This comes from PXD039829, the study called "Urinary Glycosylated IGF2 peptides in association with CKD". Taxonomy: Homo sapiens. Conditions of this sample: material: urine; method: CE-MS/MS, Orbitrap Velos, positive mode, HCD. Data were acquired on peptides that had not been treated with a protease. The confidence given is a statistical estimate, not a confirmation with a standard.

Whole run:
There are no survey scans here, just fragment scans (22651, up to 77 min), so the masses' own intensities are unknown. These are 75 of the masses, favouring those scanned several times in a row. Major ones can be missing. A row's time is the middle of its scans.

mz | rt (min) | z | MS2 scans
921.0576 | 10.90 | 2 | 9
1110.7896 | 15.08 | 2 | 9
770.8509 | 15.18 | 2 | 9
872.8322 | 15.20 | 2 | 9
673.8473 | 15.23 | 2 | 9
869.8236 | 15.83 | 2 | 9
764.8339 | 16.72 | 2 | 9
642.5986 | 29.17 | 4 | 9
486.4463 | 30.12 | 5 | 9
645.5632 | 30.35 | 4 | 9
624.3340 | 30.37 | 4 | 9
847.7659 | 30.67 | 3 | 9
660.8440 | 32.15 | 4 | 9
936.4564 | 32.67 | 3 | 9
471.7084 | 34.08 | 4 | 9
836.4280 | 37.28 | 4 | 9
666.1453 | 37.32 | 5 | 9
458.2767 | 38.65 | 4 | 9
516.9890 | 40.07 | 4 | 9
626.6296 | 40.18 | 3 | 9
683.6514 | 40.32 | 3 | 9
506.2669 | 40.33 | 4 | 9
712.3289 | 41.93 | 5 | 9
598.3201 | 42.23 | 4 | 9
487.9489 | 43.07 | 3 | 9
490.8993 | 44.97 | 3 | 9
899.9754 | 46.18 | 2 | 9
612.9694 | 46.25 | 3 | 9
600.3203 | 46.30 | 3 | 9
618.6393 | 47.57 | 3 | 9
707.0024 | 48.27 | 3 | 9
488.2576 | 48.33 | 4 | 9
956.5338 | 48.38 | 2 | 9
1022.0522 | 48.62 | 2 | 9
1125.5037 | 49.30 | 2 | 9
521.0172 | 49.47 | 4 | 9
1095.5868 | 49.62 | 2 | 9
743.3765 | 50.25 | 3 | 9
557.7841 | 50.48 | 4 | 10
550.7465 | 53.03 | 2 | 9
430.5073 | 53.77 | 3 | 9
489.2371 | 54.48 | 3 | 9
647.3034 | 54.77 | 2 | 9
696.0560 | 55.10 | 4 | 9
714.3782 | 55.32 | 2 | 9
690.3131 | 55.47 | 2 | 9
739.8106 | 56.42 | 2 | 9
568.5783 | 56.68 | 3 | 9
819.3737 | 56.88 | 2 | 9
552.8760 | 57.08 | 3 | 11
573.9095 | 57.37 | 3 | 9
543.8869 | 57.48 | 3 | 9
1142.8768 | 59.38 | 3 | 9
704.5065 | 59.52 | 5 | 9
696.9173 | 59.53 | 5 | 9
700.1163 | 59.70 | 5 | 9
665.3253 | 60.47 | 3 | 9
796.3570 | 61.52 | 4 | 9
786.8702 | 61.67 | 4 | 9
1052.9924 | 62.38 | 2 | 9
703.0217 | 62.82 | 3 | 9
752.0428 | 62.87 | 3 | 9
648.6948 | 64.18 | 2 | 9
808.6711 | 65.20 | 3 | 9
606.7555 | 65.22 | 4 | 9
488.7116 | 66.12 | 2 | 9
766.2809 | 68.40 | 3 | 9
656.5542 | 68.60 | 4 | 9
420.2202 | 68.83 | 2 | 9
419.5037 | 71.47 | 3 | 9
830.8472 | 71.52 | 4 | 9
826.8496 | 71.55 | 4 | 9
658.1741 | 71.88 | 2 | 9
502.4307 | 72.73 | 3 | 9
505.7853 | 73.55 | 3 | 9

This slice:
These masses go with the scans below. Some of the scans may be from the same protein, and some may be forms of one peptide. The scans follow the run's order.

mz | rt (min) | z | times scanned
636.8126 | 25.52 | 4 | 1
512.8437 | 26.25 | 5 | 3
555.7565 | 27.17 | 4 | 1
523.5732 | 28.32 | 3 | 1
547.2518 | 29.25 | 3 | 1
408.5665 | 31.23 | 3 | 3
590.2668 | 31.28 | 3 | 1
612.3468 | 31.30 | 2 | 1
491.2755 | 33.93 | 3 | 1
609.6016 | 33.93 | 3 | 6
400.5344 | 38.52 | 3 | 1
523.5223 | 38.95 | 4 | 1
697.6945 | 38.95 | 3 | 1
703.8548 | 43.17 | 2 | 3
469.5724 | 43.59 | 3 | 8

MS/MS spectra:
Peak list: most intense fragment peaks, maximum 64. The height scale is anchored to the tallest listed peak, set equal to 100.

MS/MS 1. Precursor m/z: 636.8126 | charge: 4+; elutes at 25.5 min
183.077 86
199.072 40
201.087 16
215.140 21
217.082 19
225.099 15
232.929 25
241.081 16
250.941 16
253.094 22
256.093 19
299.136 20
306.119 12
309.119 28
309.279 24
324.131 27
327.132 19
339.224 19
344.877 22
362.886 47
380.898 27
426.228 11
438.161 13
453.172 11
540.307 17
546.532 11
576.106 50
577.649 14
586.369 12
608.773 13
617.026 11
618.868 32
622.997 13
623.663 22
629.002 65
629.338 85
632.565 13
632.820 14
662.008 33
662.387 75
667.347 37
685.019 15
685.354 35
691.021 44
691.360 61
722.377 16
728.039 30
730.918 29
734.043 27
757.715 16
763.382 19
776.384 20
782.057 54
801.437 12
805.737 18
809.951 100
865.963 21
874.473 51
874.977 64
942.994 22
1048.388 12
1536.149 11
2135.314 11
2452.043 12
ID: EAGSEADHEGTHSTKRGHAKSRPV
Match probability: 0.99
Source protein: Fibrinogen alpha chain (FGA, P02671)
Peak labels:
ion	m/z
y15^2	809.951
b2-H2O	183.077
y17^3+i	629.338
y12^2	662.387
y17^3	629.002
y16^2+i	874.977
y19^3+i	691.360
y22^3	782.057
y16^2	874.473
y19^3	691.021
int. SE-H2O	199.072
y18^3	667.347
y11^2	618.868
y13^2	730.918
int. ADH	324.131
y20^3	734.043
int. DH	253.094
y17^2	942.994
y2	215.140
y16-NH3^2	865.963
int. SE	217.082
b4-H2O	327.132
y23^3	805.737
y15^3	540.307
b2	201.087
int. HS	225.099
prec-NH3^4+i	632.820
prec-NH3^4	632.565
y15-NH3^2	801.437
y5	586.369
int. EADH	453.172

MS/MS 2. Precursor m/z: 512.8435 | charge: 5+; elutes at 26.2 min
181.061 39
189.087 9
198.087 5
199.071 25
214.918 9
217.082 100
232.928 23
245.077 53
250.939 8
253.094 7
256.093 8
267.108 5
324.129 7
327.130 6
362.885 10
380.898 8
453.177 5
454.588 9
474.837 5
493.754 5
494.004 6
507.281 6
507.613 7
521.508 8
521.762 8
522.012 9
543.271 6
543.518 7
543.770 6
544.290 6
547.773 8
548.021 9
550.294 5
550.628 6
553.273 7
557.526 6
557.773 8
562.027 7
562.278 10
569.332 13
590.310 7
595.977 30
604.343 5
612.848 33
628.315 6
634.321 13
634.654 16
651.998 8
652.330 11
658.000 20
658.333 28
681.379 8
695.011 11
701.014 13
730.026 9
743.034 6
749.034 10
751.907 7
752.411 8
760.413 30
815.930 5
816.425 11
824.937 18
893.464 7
ID: DEAGSEADHEGTHSTKRGHAKSRP
Match probability: 0.99
Source protein: Fibrinogen alpha chain (FGA, P02671)
Peak labels:
ion	m/z
a2	217.082
b2	245.077
y11^2	612.848
y14^2	760.413
y16^3	595.977
y18^3+i	658.333
y18^3	658.000
y15^2	824.937
y17^3+i	634.654
y19^3	701.014
y10^2	569.332
y17^3	634.321
y15-NH3^2	816.425
y21^3	749.034
y20^3	730.026
y12^3	454.588
int. ST	189.087
y12^2	681.379
y7	752.411
y16^2	893.464
y14^3+i	507.613
y14-NH3^2	751.907
int. DH	253.094
int. ADH	324.129
y14^3	507.281
y15^3+i	550.628
y15^3	550.294
int. HE	267.108
y15-H2O^2	815.930
y11-NH3^2	604.343

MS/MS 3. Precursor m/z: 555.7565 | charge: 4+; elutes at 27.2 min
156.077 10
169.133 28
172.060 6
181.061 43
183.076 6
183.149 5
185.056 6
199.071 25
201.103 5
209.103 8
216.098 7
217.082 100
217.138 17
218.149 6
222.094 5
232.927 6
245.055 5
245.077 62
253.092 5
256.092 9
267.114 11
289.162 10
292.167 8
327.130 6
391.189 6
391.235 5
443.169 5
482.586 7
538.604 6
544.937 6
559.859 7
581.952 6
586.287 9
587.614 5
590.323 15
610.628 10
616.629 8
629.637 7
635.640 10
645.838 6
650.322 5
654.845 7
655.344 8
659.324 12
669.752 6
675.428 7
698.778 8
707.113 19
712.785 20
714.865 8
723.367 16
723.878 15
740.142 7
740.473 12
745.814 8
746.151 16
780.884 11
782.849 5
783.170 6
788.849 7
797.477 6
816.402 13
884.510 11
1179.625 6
Against scan 2, the neutral mass is about 340.18 Da lighter. Shared peaks include that scan's b2. Shifted by that mass, divided by the ion's charge: that scan's y14^2 to 590.323 (y11^2 here), y15^2 to 654.845 (y12^2 here), y16^2 to 723.367 (y13^2 here), y16^3 to 482.586 (y13^3 here), y19^3 to 587.614 (y16^3 here).
ID: DEAGSEADHEGTHSTKRGHAK
Match probability: 0.99
Source protein: Fibrinogen alpha chain (FGA, P02671)
Peak labels:
ion	m/z
a2	217.082
b2	245.077
y13^2	723.367
y11^2	590.323
y15^2	816.402
y19^3	659.324
y8	884.510
y14^2	780.884
y18^3	635.640
y12^2+i	655.344
y17^3	616.629
int. HA	209.103
y13-NH3^2	714.865
int. AGS	216.098
y12^2	654.845
y13^3	482.586
y11	1179.625
y2	218.149
y7	797.477
y12-H2O^2	645.838
y16^3	587.614
int. DH	253.092

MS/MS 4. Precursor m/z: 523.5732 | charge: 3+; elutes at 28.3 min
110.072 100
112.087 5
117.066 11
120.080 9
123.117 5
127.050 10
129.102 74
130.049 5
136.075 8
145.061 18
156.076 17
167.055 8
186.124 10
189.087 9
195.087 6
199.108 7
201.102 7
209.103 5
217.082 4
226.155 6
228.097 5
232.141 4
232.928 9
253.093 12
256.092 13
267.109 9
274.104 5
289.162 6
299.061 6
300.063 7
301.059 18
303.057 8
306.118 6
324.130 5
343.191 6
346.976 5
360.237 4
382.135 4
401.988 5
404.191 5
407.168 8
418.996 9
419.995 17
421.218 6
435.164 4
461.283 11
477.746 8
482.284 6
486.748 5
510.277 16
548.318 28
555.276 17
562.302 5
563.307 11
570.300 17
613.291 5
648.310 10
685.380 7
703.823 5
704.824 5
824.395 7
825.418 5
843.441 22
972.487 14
ID: GSEADHEGTHSTKRG
Match probability: 0.99
Source protein: Fibrinogen alpha chain (FGA, P02671)
Peak labels:
ion	m/z
imm H	110.072
y5	548.318
y8	843.441
b2	145.061
y10^2	555.276
y9	972.487
b3-H2O	256.092
int. DH	253.093
y4	461.283
a2	117.066
b2-H2O	127.050
y12^2	648.310
int. ST	189.087
int. HE	267.109
y9-H2O^2	477.746
y6	685.380
y6^2	343.191
y9^2	486.748
int. ADH	324.130
imm R-NH3	112.087
y13-H2O^2	703.823
b3	274.104
int. SE	217.082
y3	360.237
int. DHE	382.135
y2	232.141

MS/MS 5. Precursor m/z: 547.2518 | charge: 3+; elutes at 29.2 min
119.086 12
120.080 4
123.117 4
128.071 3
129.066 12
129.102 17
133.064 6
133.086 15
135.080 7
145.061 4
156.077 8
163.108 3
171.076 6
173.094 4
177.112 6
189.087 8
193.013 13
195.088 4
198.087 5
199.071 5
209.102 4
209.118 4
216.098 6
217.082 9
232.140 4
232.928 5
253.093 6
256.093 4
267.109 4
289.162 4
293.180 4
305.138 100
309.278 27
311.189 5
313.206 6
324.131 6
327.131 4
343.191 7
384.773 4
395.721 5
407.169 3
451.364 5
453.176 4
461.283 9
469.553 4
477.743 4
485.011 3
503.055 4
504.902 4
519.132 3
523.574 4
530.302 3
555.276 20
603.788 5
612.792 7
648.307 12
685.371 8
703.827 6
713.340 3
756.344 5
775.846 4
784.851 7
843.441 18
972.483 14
Against scan 4, the neutral mass is about 71.04 Da heavier. The peaks in common include that scan's y2, y4, y6, y6^2, y8, y9, y10^2 and y12^2. Moved by the same mass: that scan's b2 to 216.098 (b3 here).
ID: AGSEADHEGTHSTKRG
Match probability: 0.99
Source protein: Fibrinogen alpha chain (FGA, P02671)
Peak labels:
ion	m/z
y10^2	555.276
y8	843.441
y9	972.483
y12^2	648.307
b2	129.066
y4	461.283
y6	685.371
y11^2	612.792
y15^2	784.851
y6^2	343.191
int. ADH	324.131
b3	216.098
y13-H2O^2	703.827
b3-H2O	198.087
y11-H2O^2	603.788
y14^2	756.344
y2	232.140
y15^3	523.574
int. EADH	453.176
y9-H2O^2	477.743
b4-H2O	327.131
y15-H2O^2	775.846
y5-H2O	530.302

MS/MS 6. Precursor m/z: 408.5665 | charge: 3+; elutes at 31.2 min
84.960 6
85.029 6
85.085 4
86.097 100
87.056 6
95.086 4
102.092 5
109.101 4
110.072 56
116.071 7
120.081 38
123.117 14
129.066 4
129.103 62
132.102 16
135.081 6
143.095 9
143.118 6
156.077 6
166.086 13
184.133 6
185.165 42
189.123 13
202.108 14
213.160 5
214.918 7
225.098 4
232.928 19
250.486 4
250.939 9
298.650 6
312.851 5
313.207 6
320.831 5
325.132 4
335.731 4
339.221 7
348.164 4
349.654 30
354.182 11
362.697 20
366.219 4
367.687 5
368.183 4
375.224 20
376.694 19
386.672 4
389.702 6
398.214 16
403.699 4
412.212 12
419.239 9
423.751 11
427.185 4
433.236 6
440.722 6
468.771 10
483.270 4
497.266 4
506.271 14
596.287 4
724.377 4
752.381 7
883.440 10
ID: VIKGARDSHAGL
Match probability: 0.90
Source protein: Secreted and transmembrane protein 1 (SECTM1, Q8WVN6)
Peak labels:
ion	m/z
imm L/I	86.097
imm H	110.072
a2	185.165
y1	132.102
y10^2	506.271
y2	189.123
y9	883.440
b2	213.160
y10-H2O^2	497.266

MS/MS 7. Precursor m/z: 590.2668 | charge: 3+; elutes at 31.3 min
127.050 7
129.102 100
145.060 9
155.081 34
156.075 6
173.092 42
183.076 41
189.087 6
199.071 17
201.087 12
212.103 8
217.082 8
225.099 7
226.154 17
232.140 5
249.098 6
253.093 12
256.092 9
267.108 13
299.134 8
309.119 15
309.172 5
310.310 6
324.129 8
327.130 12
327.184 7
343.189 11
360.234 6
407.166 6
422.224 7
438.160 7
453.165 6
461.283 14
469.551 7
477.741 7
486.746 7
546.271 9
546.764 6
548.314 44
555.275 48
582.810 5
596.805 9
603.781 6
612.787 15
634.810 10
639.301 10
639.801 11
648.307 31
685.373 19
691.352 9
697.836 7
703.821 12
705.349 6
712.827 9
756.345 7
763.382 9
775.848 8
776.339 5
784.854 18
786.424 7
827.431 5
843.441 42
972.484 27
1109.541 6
Against scan 5, the neutral mass is about 129.05 Da heavier. Shared peaks include scan 5's y6^2, y8, y9, y10^2, y11^2, y12^2, y14^2 and y15^2.
ID: EAGSEADHEGTHSTKRG
Match probability: 0.99
Source protein: Fibrinogen alpha chain (FGA, P02671)
Peak labels:
ion	m/z
y10^2	555.275
y5	548.314
y8	843.441
a2	173.092
b2-H2O	183.076
y12^2	648.307
y9	972.484
y6	685.373
y15^2	784.854
int. SE-H2O	199.071
y11^2	612.787
y4	461.283
int. HE	267.108
b4-H2O	327.130
b2	201.087
y13-H2O^2	703.821
int. DH	253.093
y12-H2O^2+i	639.801
y6^2	343.189
y12-H2O^2	639.301
y10-H2O^2	546.271
int. GS	145.060
y13^2	712.827
int. ADH	324.129
y15-H2O^2	775.848
int. SE	217.082
y9^2	486.746
int. HS	225.099
y14^2	756.345
y7	786.424
y9-H2O^2	477.741
int. GS-H2O	127.050
y8^2	422.224
int. ST	189.087
int. HE-H2O	249.098
y3	360.234
y10	1109.541
y11-H2O^2	603.781
y10-NH3^2	546.764
y2	232.140
y15-NH3^2	776.339

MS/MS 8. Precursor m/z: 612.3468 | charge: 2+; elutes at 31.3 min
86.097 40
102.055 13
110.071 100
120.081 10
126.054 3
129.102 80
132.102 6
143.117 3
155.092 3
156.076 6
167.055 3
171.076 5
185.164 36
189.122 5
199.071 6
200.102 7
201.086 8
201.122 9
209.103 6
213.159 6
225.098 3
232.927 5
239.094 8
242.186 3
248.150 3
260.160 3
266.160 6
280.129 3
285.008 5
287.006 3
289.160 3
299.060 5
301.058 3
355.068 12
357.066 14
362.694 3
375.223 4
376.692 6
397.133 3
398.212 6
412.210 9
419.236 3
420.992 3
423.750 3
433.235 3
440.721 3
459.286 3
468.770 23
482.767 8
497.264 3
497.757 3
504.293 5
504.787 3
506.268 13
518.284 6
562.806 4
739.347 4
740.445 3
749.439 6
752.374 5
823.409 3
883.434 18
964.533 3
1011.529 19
The same neutral mass as scan 6, at another charge and at about the same time. The peaks in common include scan 6's b2, y1, y2, y9 and y10^2.
ID: VIKGARDSHAGL
Match probability: 0.99
Source protein: Secreted and transmembrane protein 1 (SECTM1, Q8WVN6)
Peak labels:
ion	m/z
imm H	110.071
imm L/I	86.097
a2	185.164
y10	1011.529
y9	883.434
y10^2	506.268
b9^2	482.767
int. HA	209.103
b2	213.159
y1	132.102
b10^2	518.284
y2	189.122
y11^2	562.806
b7	740.445
b9	964.533
y10-NH3^2	497.757
y10-H2O^2	497.264
int. SH	225.098
int. IK	242.186
y3	260.160

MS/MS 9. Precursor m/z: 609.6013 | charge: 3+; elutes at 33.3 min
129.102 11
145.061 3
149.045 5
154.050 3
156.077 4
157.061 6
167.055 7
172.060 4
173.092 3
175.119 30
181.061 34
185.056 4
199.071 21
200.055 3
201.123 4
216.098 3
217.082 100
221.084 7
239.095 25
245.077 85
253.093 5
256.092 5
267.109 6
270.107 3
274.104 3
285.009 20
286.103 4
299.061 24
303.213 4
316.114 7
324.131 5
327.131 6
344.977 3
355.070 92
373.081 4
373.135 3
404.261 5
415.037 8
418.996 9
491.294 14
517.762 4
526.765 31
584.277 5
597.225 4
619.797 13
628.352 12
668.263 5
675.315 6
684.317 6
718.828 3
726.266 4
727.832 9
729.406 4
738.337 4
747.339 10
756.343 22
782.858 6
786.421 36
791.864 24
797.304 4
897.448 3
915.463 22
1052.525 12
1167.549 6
Against scan 3, the neutral mass is about 393.21 Da lighter. The peaks in common include scan 3's b2. Shifted by that mass, divided by the ion's charge: scan 3's y7 to 404.261 (y3 here), y8 to 491.294 (y4 here), y11 to 786.421 (y7 here), y13^2 to 526.765 (y9^2 here), y14^2 to 584.277 (y10^2 here).
ID: DEAGSEADHEGTHSTKR
Match probability: 0.99
Source protein: Fibrinogen alpha chain (FGA, P02671)
Peak labels:
ion	m/z
a2	217.082
b2	245.077
y7	786.421
y9^2	526.765
y1	175.119
y15^2	791.864
y14^2	756.343
y8	915.463
y4	491.294
y11^2	619.797
y9	1052.525
y5	628.352
y14-H2O^2	747.339
y13^2	727.832
b3	316.114
y15-H2O^2	782.858
y10	1167.549
y12-H2O^2	675.315
y12^2	684.317
int. HE	267.109
y10^2	584.277
int. GSE-H2O	256.092
int. DH	253.093
int. ADH	324.131
y3	404.261
y2	303.213
y6	729.406
y9-H2O^2	517.762
int. AGS	216.098
y8-H2O	897.448
int. GSE	274.104
y13-H2O^2	718.828
int. GS	145.061
b4	373.135

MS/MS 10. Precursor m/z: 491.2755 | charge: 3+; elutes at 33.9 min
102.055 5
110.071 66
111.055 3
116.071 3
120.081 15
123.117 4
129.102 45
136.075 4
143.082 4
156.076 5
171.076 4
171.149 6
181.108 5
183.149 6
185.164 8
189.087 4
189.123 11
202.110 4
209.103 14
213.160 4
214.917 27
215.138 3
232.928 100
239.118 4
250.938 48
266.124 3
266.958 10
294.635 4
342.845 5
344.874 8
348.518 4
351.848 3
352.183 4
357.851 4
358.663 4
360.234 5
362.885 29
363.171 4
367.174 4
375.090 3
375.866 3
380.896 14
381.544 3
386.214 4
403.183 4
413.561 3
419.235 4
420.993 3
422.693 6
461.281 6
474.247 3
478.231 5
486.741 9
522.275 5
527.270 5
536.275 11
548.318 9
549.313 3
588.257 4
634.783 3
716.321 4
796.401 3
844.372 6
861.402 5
ID: HAGHGQQQKVIVVA
Match probability: 0.99
Source protein: Pro-epidermal growth factor (EGF, P01133)
Peak labels:
ion	m/z
imm H	110.071
b2	209.103
y2	189.123
b10^2	536.275
b9^2	486.741
b8^2	422.693
b8	844.372
b9-NH3^2	478.231
b10-H2O^2	527.270
a2	181.108
b6	588.257
b7^2	358.663
b4	403.183
b6^2	294.635
b7	716.321
b3	266.124

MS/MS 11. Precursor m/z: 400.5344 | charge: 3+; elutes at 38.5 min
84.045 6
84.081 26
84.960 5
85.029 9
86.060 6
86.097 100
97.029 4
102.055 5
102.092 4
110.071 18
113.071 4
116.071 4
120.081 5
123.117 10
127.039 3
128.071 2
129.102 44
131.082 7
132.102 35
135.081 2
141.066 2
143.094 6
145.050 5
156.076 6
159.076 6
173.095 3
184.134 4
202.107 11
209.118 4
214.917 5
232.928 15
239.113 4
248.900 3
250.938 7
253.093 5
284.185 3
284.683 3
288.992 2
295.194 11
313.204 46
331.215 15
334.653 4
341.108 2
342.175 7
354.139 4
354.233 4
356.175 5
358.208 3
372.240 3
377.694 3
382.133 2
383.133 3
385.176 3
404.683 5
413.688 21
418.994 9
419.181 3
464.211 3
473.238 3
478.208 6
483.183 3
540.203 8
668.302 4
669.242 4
ID: GTKADTHDEIL
Match probability: 0.90
Peak labels:
ion	m/z
imm L/I	86.097
y1	132.102
imm K-NH3	84.081
b8^2	413.688
imm H	110.071
a2	131.082
b2	159.076
b9^2	478.208
imm E-H2O	84.045
b8-H2O^2	404.683
imm E	102.055
b7^2	356.175
int. DTH	354.139
b5	473.238
b4	358.208
int. THDE	483.183
b2-H2O	141.066
int. HDE	382.133

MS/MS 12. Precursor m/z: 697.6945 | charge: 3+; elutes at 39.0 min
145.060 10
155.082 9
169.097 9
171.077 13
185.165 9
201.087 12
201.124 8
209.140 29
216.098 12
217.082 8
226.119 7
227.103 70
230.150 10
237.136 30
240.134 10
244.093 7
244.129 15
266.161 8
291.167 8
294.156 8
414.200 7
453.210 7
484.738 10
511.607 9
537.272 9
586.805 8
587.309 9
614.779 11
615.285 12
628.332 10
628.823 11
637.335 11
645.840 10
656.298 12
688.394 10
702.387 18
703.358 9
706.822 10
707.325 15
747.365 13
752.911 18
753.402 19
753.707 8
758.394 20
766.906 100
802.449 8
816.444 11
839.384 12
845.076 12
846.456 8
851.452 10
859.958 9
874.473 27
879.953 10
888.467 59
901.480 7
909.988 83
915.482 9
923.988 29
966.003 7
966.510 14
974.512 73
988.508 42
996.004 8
ID: VGHQRNNRQVTLEVSGAEP
Match probability: 0.99
Source protein: Secreted and transmembrane protein 1 (SECTM1, Q8WVN6)
Peak labels:
ion	m/z
b13^2	766.906
y2-H2O	227.103
b16^2	888.467
b18^2	988.508
b17^2	923.988
b13-NH3^2	758.394
b12^2	702.387
int. VSG	244.129
int. SGA	216.098
b11-NH3^2	637.335
b14^2	816.444
b11^2	645.840
b16-NH3^2	879.953
b15-NH3^2	851.452
b15^2	859.958
b9-NH3^2	537.272
b17-NH3^2	915.482
b10-NH3^2+i	587.309
a3	266.161
b3	294.156
b10-NH3^2	586.805
int. VSG-H2O	226.119

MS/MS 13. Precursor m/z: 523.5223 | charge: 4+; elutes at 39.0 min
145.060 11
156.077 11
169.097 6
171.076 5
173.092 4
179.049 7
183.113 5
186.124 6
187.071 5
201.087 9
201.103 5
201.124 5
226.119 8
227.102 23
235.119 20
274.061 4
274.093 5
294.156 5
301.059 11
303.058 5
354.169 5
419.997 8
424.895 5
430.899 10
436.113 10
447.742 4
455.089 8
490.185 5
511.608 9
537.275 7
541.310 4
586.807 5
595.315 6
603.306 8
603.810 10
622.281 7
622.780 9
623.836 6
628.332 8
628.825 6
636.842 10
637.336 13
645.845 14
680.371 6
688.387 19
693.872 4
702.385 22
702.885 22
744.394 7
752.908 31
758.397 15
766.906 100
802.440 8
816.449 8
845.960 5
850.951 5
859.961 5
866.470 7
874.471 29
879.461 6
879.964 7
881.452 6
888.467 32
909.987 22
Same neutral mass as scan 12, in a different charge state and at about the same time. The peaks in common include scan 12's b3, b11^2, b12^2, b13^2, b14^2, b15^2 and b16^2.
ID: VGHQRNNRQVTLEVSGAEP
Match probability: 0.90
Source protein: Secreted and transmembrane protein 1 (SECTM1, Q8WVN6)
Peak labels:
ion	m/z
b13^2	766.906
b16^2	888.467
y2-H2O	227.102
b12^2+i	702.885
b12^2	702.385
b13-NH3^2	758.397
b11^2	645.845
b11-NH3^2	637.336
int. SG	145.060
b11^3	430.899
b11-H2O^2	636.842
b13^3	511.608
int. AE	201.087
b14^2	816.449
b9-NH3^2	537.275
b16-NH3^2	879.964
b10^2	595.315
b16-H2O^2	879.461
b15-H2O^2	850.951
int. VT	201.124
b15^2	859.961
int. VT-H2O	183.113
b3	294.156
b10-NH3^2	586.807
int. AE-CO	173.092
b12-NH3^2	693.872

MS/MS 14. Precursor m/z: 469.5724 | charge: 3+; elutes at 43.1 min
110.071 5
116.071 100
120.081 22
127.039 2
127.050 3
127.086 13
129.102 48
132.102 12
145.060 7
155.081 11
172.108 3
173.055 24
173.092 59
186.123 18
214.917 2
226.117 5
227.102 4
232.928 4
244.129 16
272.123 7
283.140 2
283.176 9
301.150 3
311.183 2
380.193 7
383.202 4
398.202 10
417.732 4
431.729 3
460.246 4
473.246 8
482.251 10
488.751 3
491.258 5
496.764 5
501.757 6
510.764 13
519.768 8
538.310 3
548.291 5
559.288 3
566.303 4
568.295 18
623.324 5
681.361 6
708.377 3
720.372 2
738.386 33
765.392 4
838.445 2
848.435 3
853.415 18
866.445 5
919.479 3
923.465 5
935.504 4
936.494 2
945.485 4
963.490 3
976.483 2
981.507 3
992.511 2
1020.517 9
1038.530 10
ID: DGVPGKDGPRGPTGP
Match probability: 0.99
Source protein: Collagen alpha-1(III) chain (COL3A1, P02461)
Peak labels:
ion	m/z
y1	116.071
y2	173.092
y8	738.386
b2	173.055
y9	853.415
y12^2	568.295
int. GK	186.123
a3	244.129
y11-H2O^2	510.764
y2-H2O	155.081
int. PGKD	398.202
y10-H2O^2	482.251
y11	1038.530
int. PGK	283.176
y11-H2O	1020.517
y11^2	519.768
a2	145.060
b3	272.123
y7	681.361
y10^2	491.258
y6-H2O	566.303
y12-H2O^2	559.288
y10-H2O	963.490
y10	981.507
int. GKD	301.150
y8-H2O	720.372
int. GPR	311.183

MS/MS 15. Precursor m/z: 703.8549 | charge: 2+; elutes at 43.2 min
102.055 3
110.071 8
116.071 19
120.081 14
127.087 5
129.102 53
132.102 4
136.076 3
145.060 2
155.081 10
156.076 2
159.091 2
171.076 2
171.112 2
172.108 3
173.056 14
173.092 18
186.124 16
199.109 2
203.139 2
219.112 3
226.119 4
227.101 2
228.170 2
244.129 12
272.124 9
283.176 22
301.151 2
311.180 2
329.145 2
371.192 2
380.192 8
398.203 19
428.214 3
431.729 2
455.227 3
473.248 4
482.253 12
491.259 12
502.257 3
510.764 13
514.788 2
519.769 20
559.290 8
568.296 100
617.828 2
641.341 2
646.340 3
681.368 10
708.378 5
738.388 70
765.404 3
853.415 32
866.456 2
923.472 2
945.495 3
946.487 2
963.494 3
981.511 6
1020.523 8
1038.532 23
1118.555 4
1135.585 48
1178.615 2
Same neutral mass as scan 14, in a different charge state and at about the same time. Recurring here: scan 14's y7, y8, y9, y10, y10^2, y11, y11^2 and y12^2.
ID: DGVPGKDGPRGPTGP
Match probability: 0.99
Source protein: Collagen alpha-1(III) chain (COL3A1, P02461)
Peak labels:
ion	m/z
y12^2	568.296
y8	738.388
y12	1135.585
y9	853.415
y11	1038.532
int. PGK	283.176
y11^2	519.769
int. PGKD	398.203
y1	116.071
y2	173.092
int. GK	186.124
b2	173.056
y11-H2O^2	510.764
a3	244.129
y10^2	491.259
y10-H2O^2	482.253
y2-H2O	155.081
y7	681.368
b3	272.124
y12-H2O^2	559.290
y11-H2O	1020.523
y10	981.511
y12-NH3	1118.555
y5	428.214
int. PGKDG	455.227
y10-H2O	963.494
y14^2	646.340
int. GKD	301.151
a2	145.060
int. GPR	311.180
int. PT	199.109
y4	371.192
y13^2	617.828
int. PT-CO	171.112

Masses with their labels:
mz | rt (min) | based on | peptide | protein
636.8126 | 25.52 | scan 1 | EAGSEADHEGTHSTKRGHAKSRPV | FGA
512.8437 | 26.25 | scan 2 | DEAGSEADHEGTHSTKRGHAKSRP | FGA
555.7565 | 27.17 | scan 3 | DEAGSEADHEGTHSTKRGHAK | FGA
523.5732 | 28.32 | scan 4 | GSEADHEGTHSTKRG | FGA
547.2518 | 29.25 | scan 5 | AGSEADHEGTHSTKRG | FGA
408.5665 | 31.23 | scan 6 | VIKGARDSHAGL | SECTM1
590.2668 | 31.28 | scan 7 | EAGSEADHEGTHSTKRG | FGA
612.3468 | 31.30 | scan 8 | VIKGARDSHAGL | SECTM1
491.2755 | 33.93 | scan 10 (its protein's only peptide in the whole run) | HAGHGQQQKVIVVA | EGF (rests on one peptide)
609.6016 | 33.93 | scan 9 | DEAGSEADHEGTHSTKR | FGA
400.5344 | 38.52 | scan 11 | GTKADTHDEIL | -
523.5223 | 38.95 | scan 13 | VGHQRNNRQVTLEVSGAEP | SECTM1
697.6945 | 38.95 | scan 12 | VGHQRNNRQVTLEVSGAEP | SECTM1
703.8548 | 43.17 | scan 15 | DGVPGKDGPRGPTGP | COL3A1
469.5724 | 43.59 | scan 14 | DGVPGKDGPRGPTGP | COL3A1

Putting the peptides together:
- Scans 1, 2, 3, 4, 5, 7 and 9: 7 peptides of Fibrinogen alpha chain (FGA, P02671). These scans cover residues 605-629 of its 866 residues.
- Scans 6, 8, 12 and 13: 2 peptides of Secreted and transmembrane protein 1 (SECTM1, Q8WVN6). These scans cover residues 103-114 and 120-138 of its 248 residues.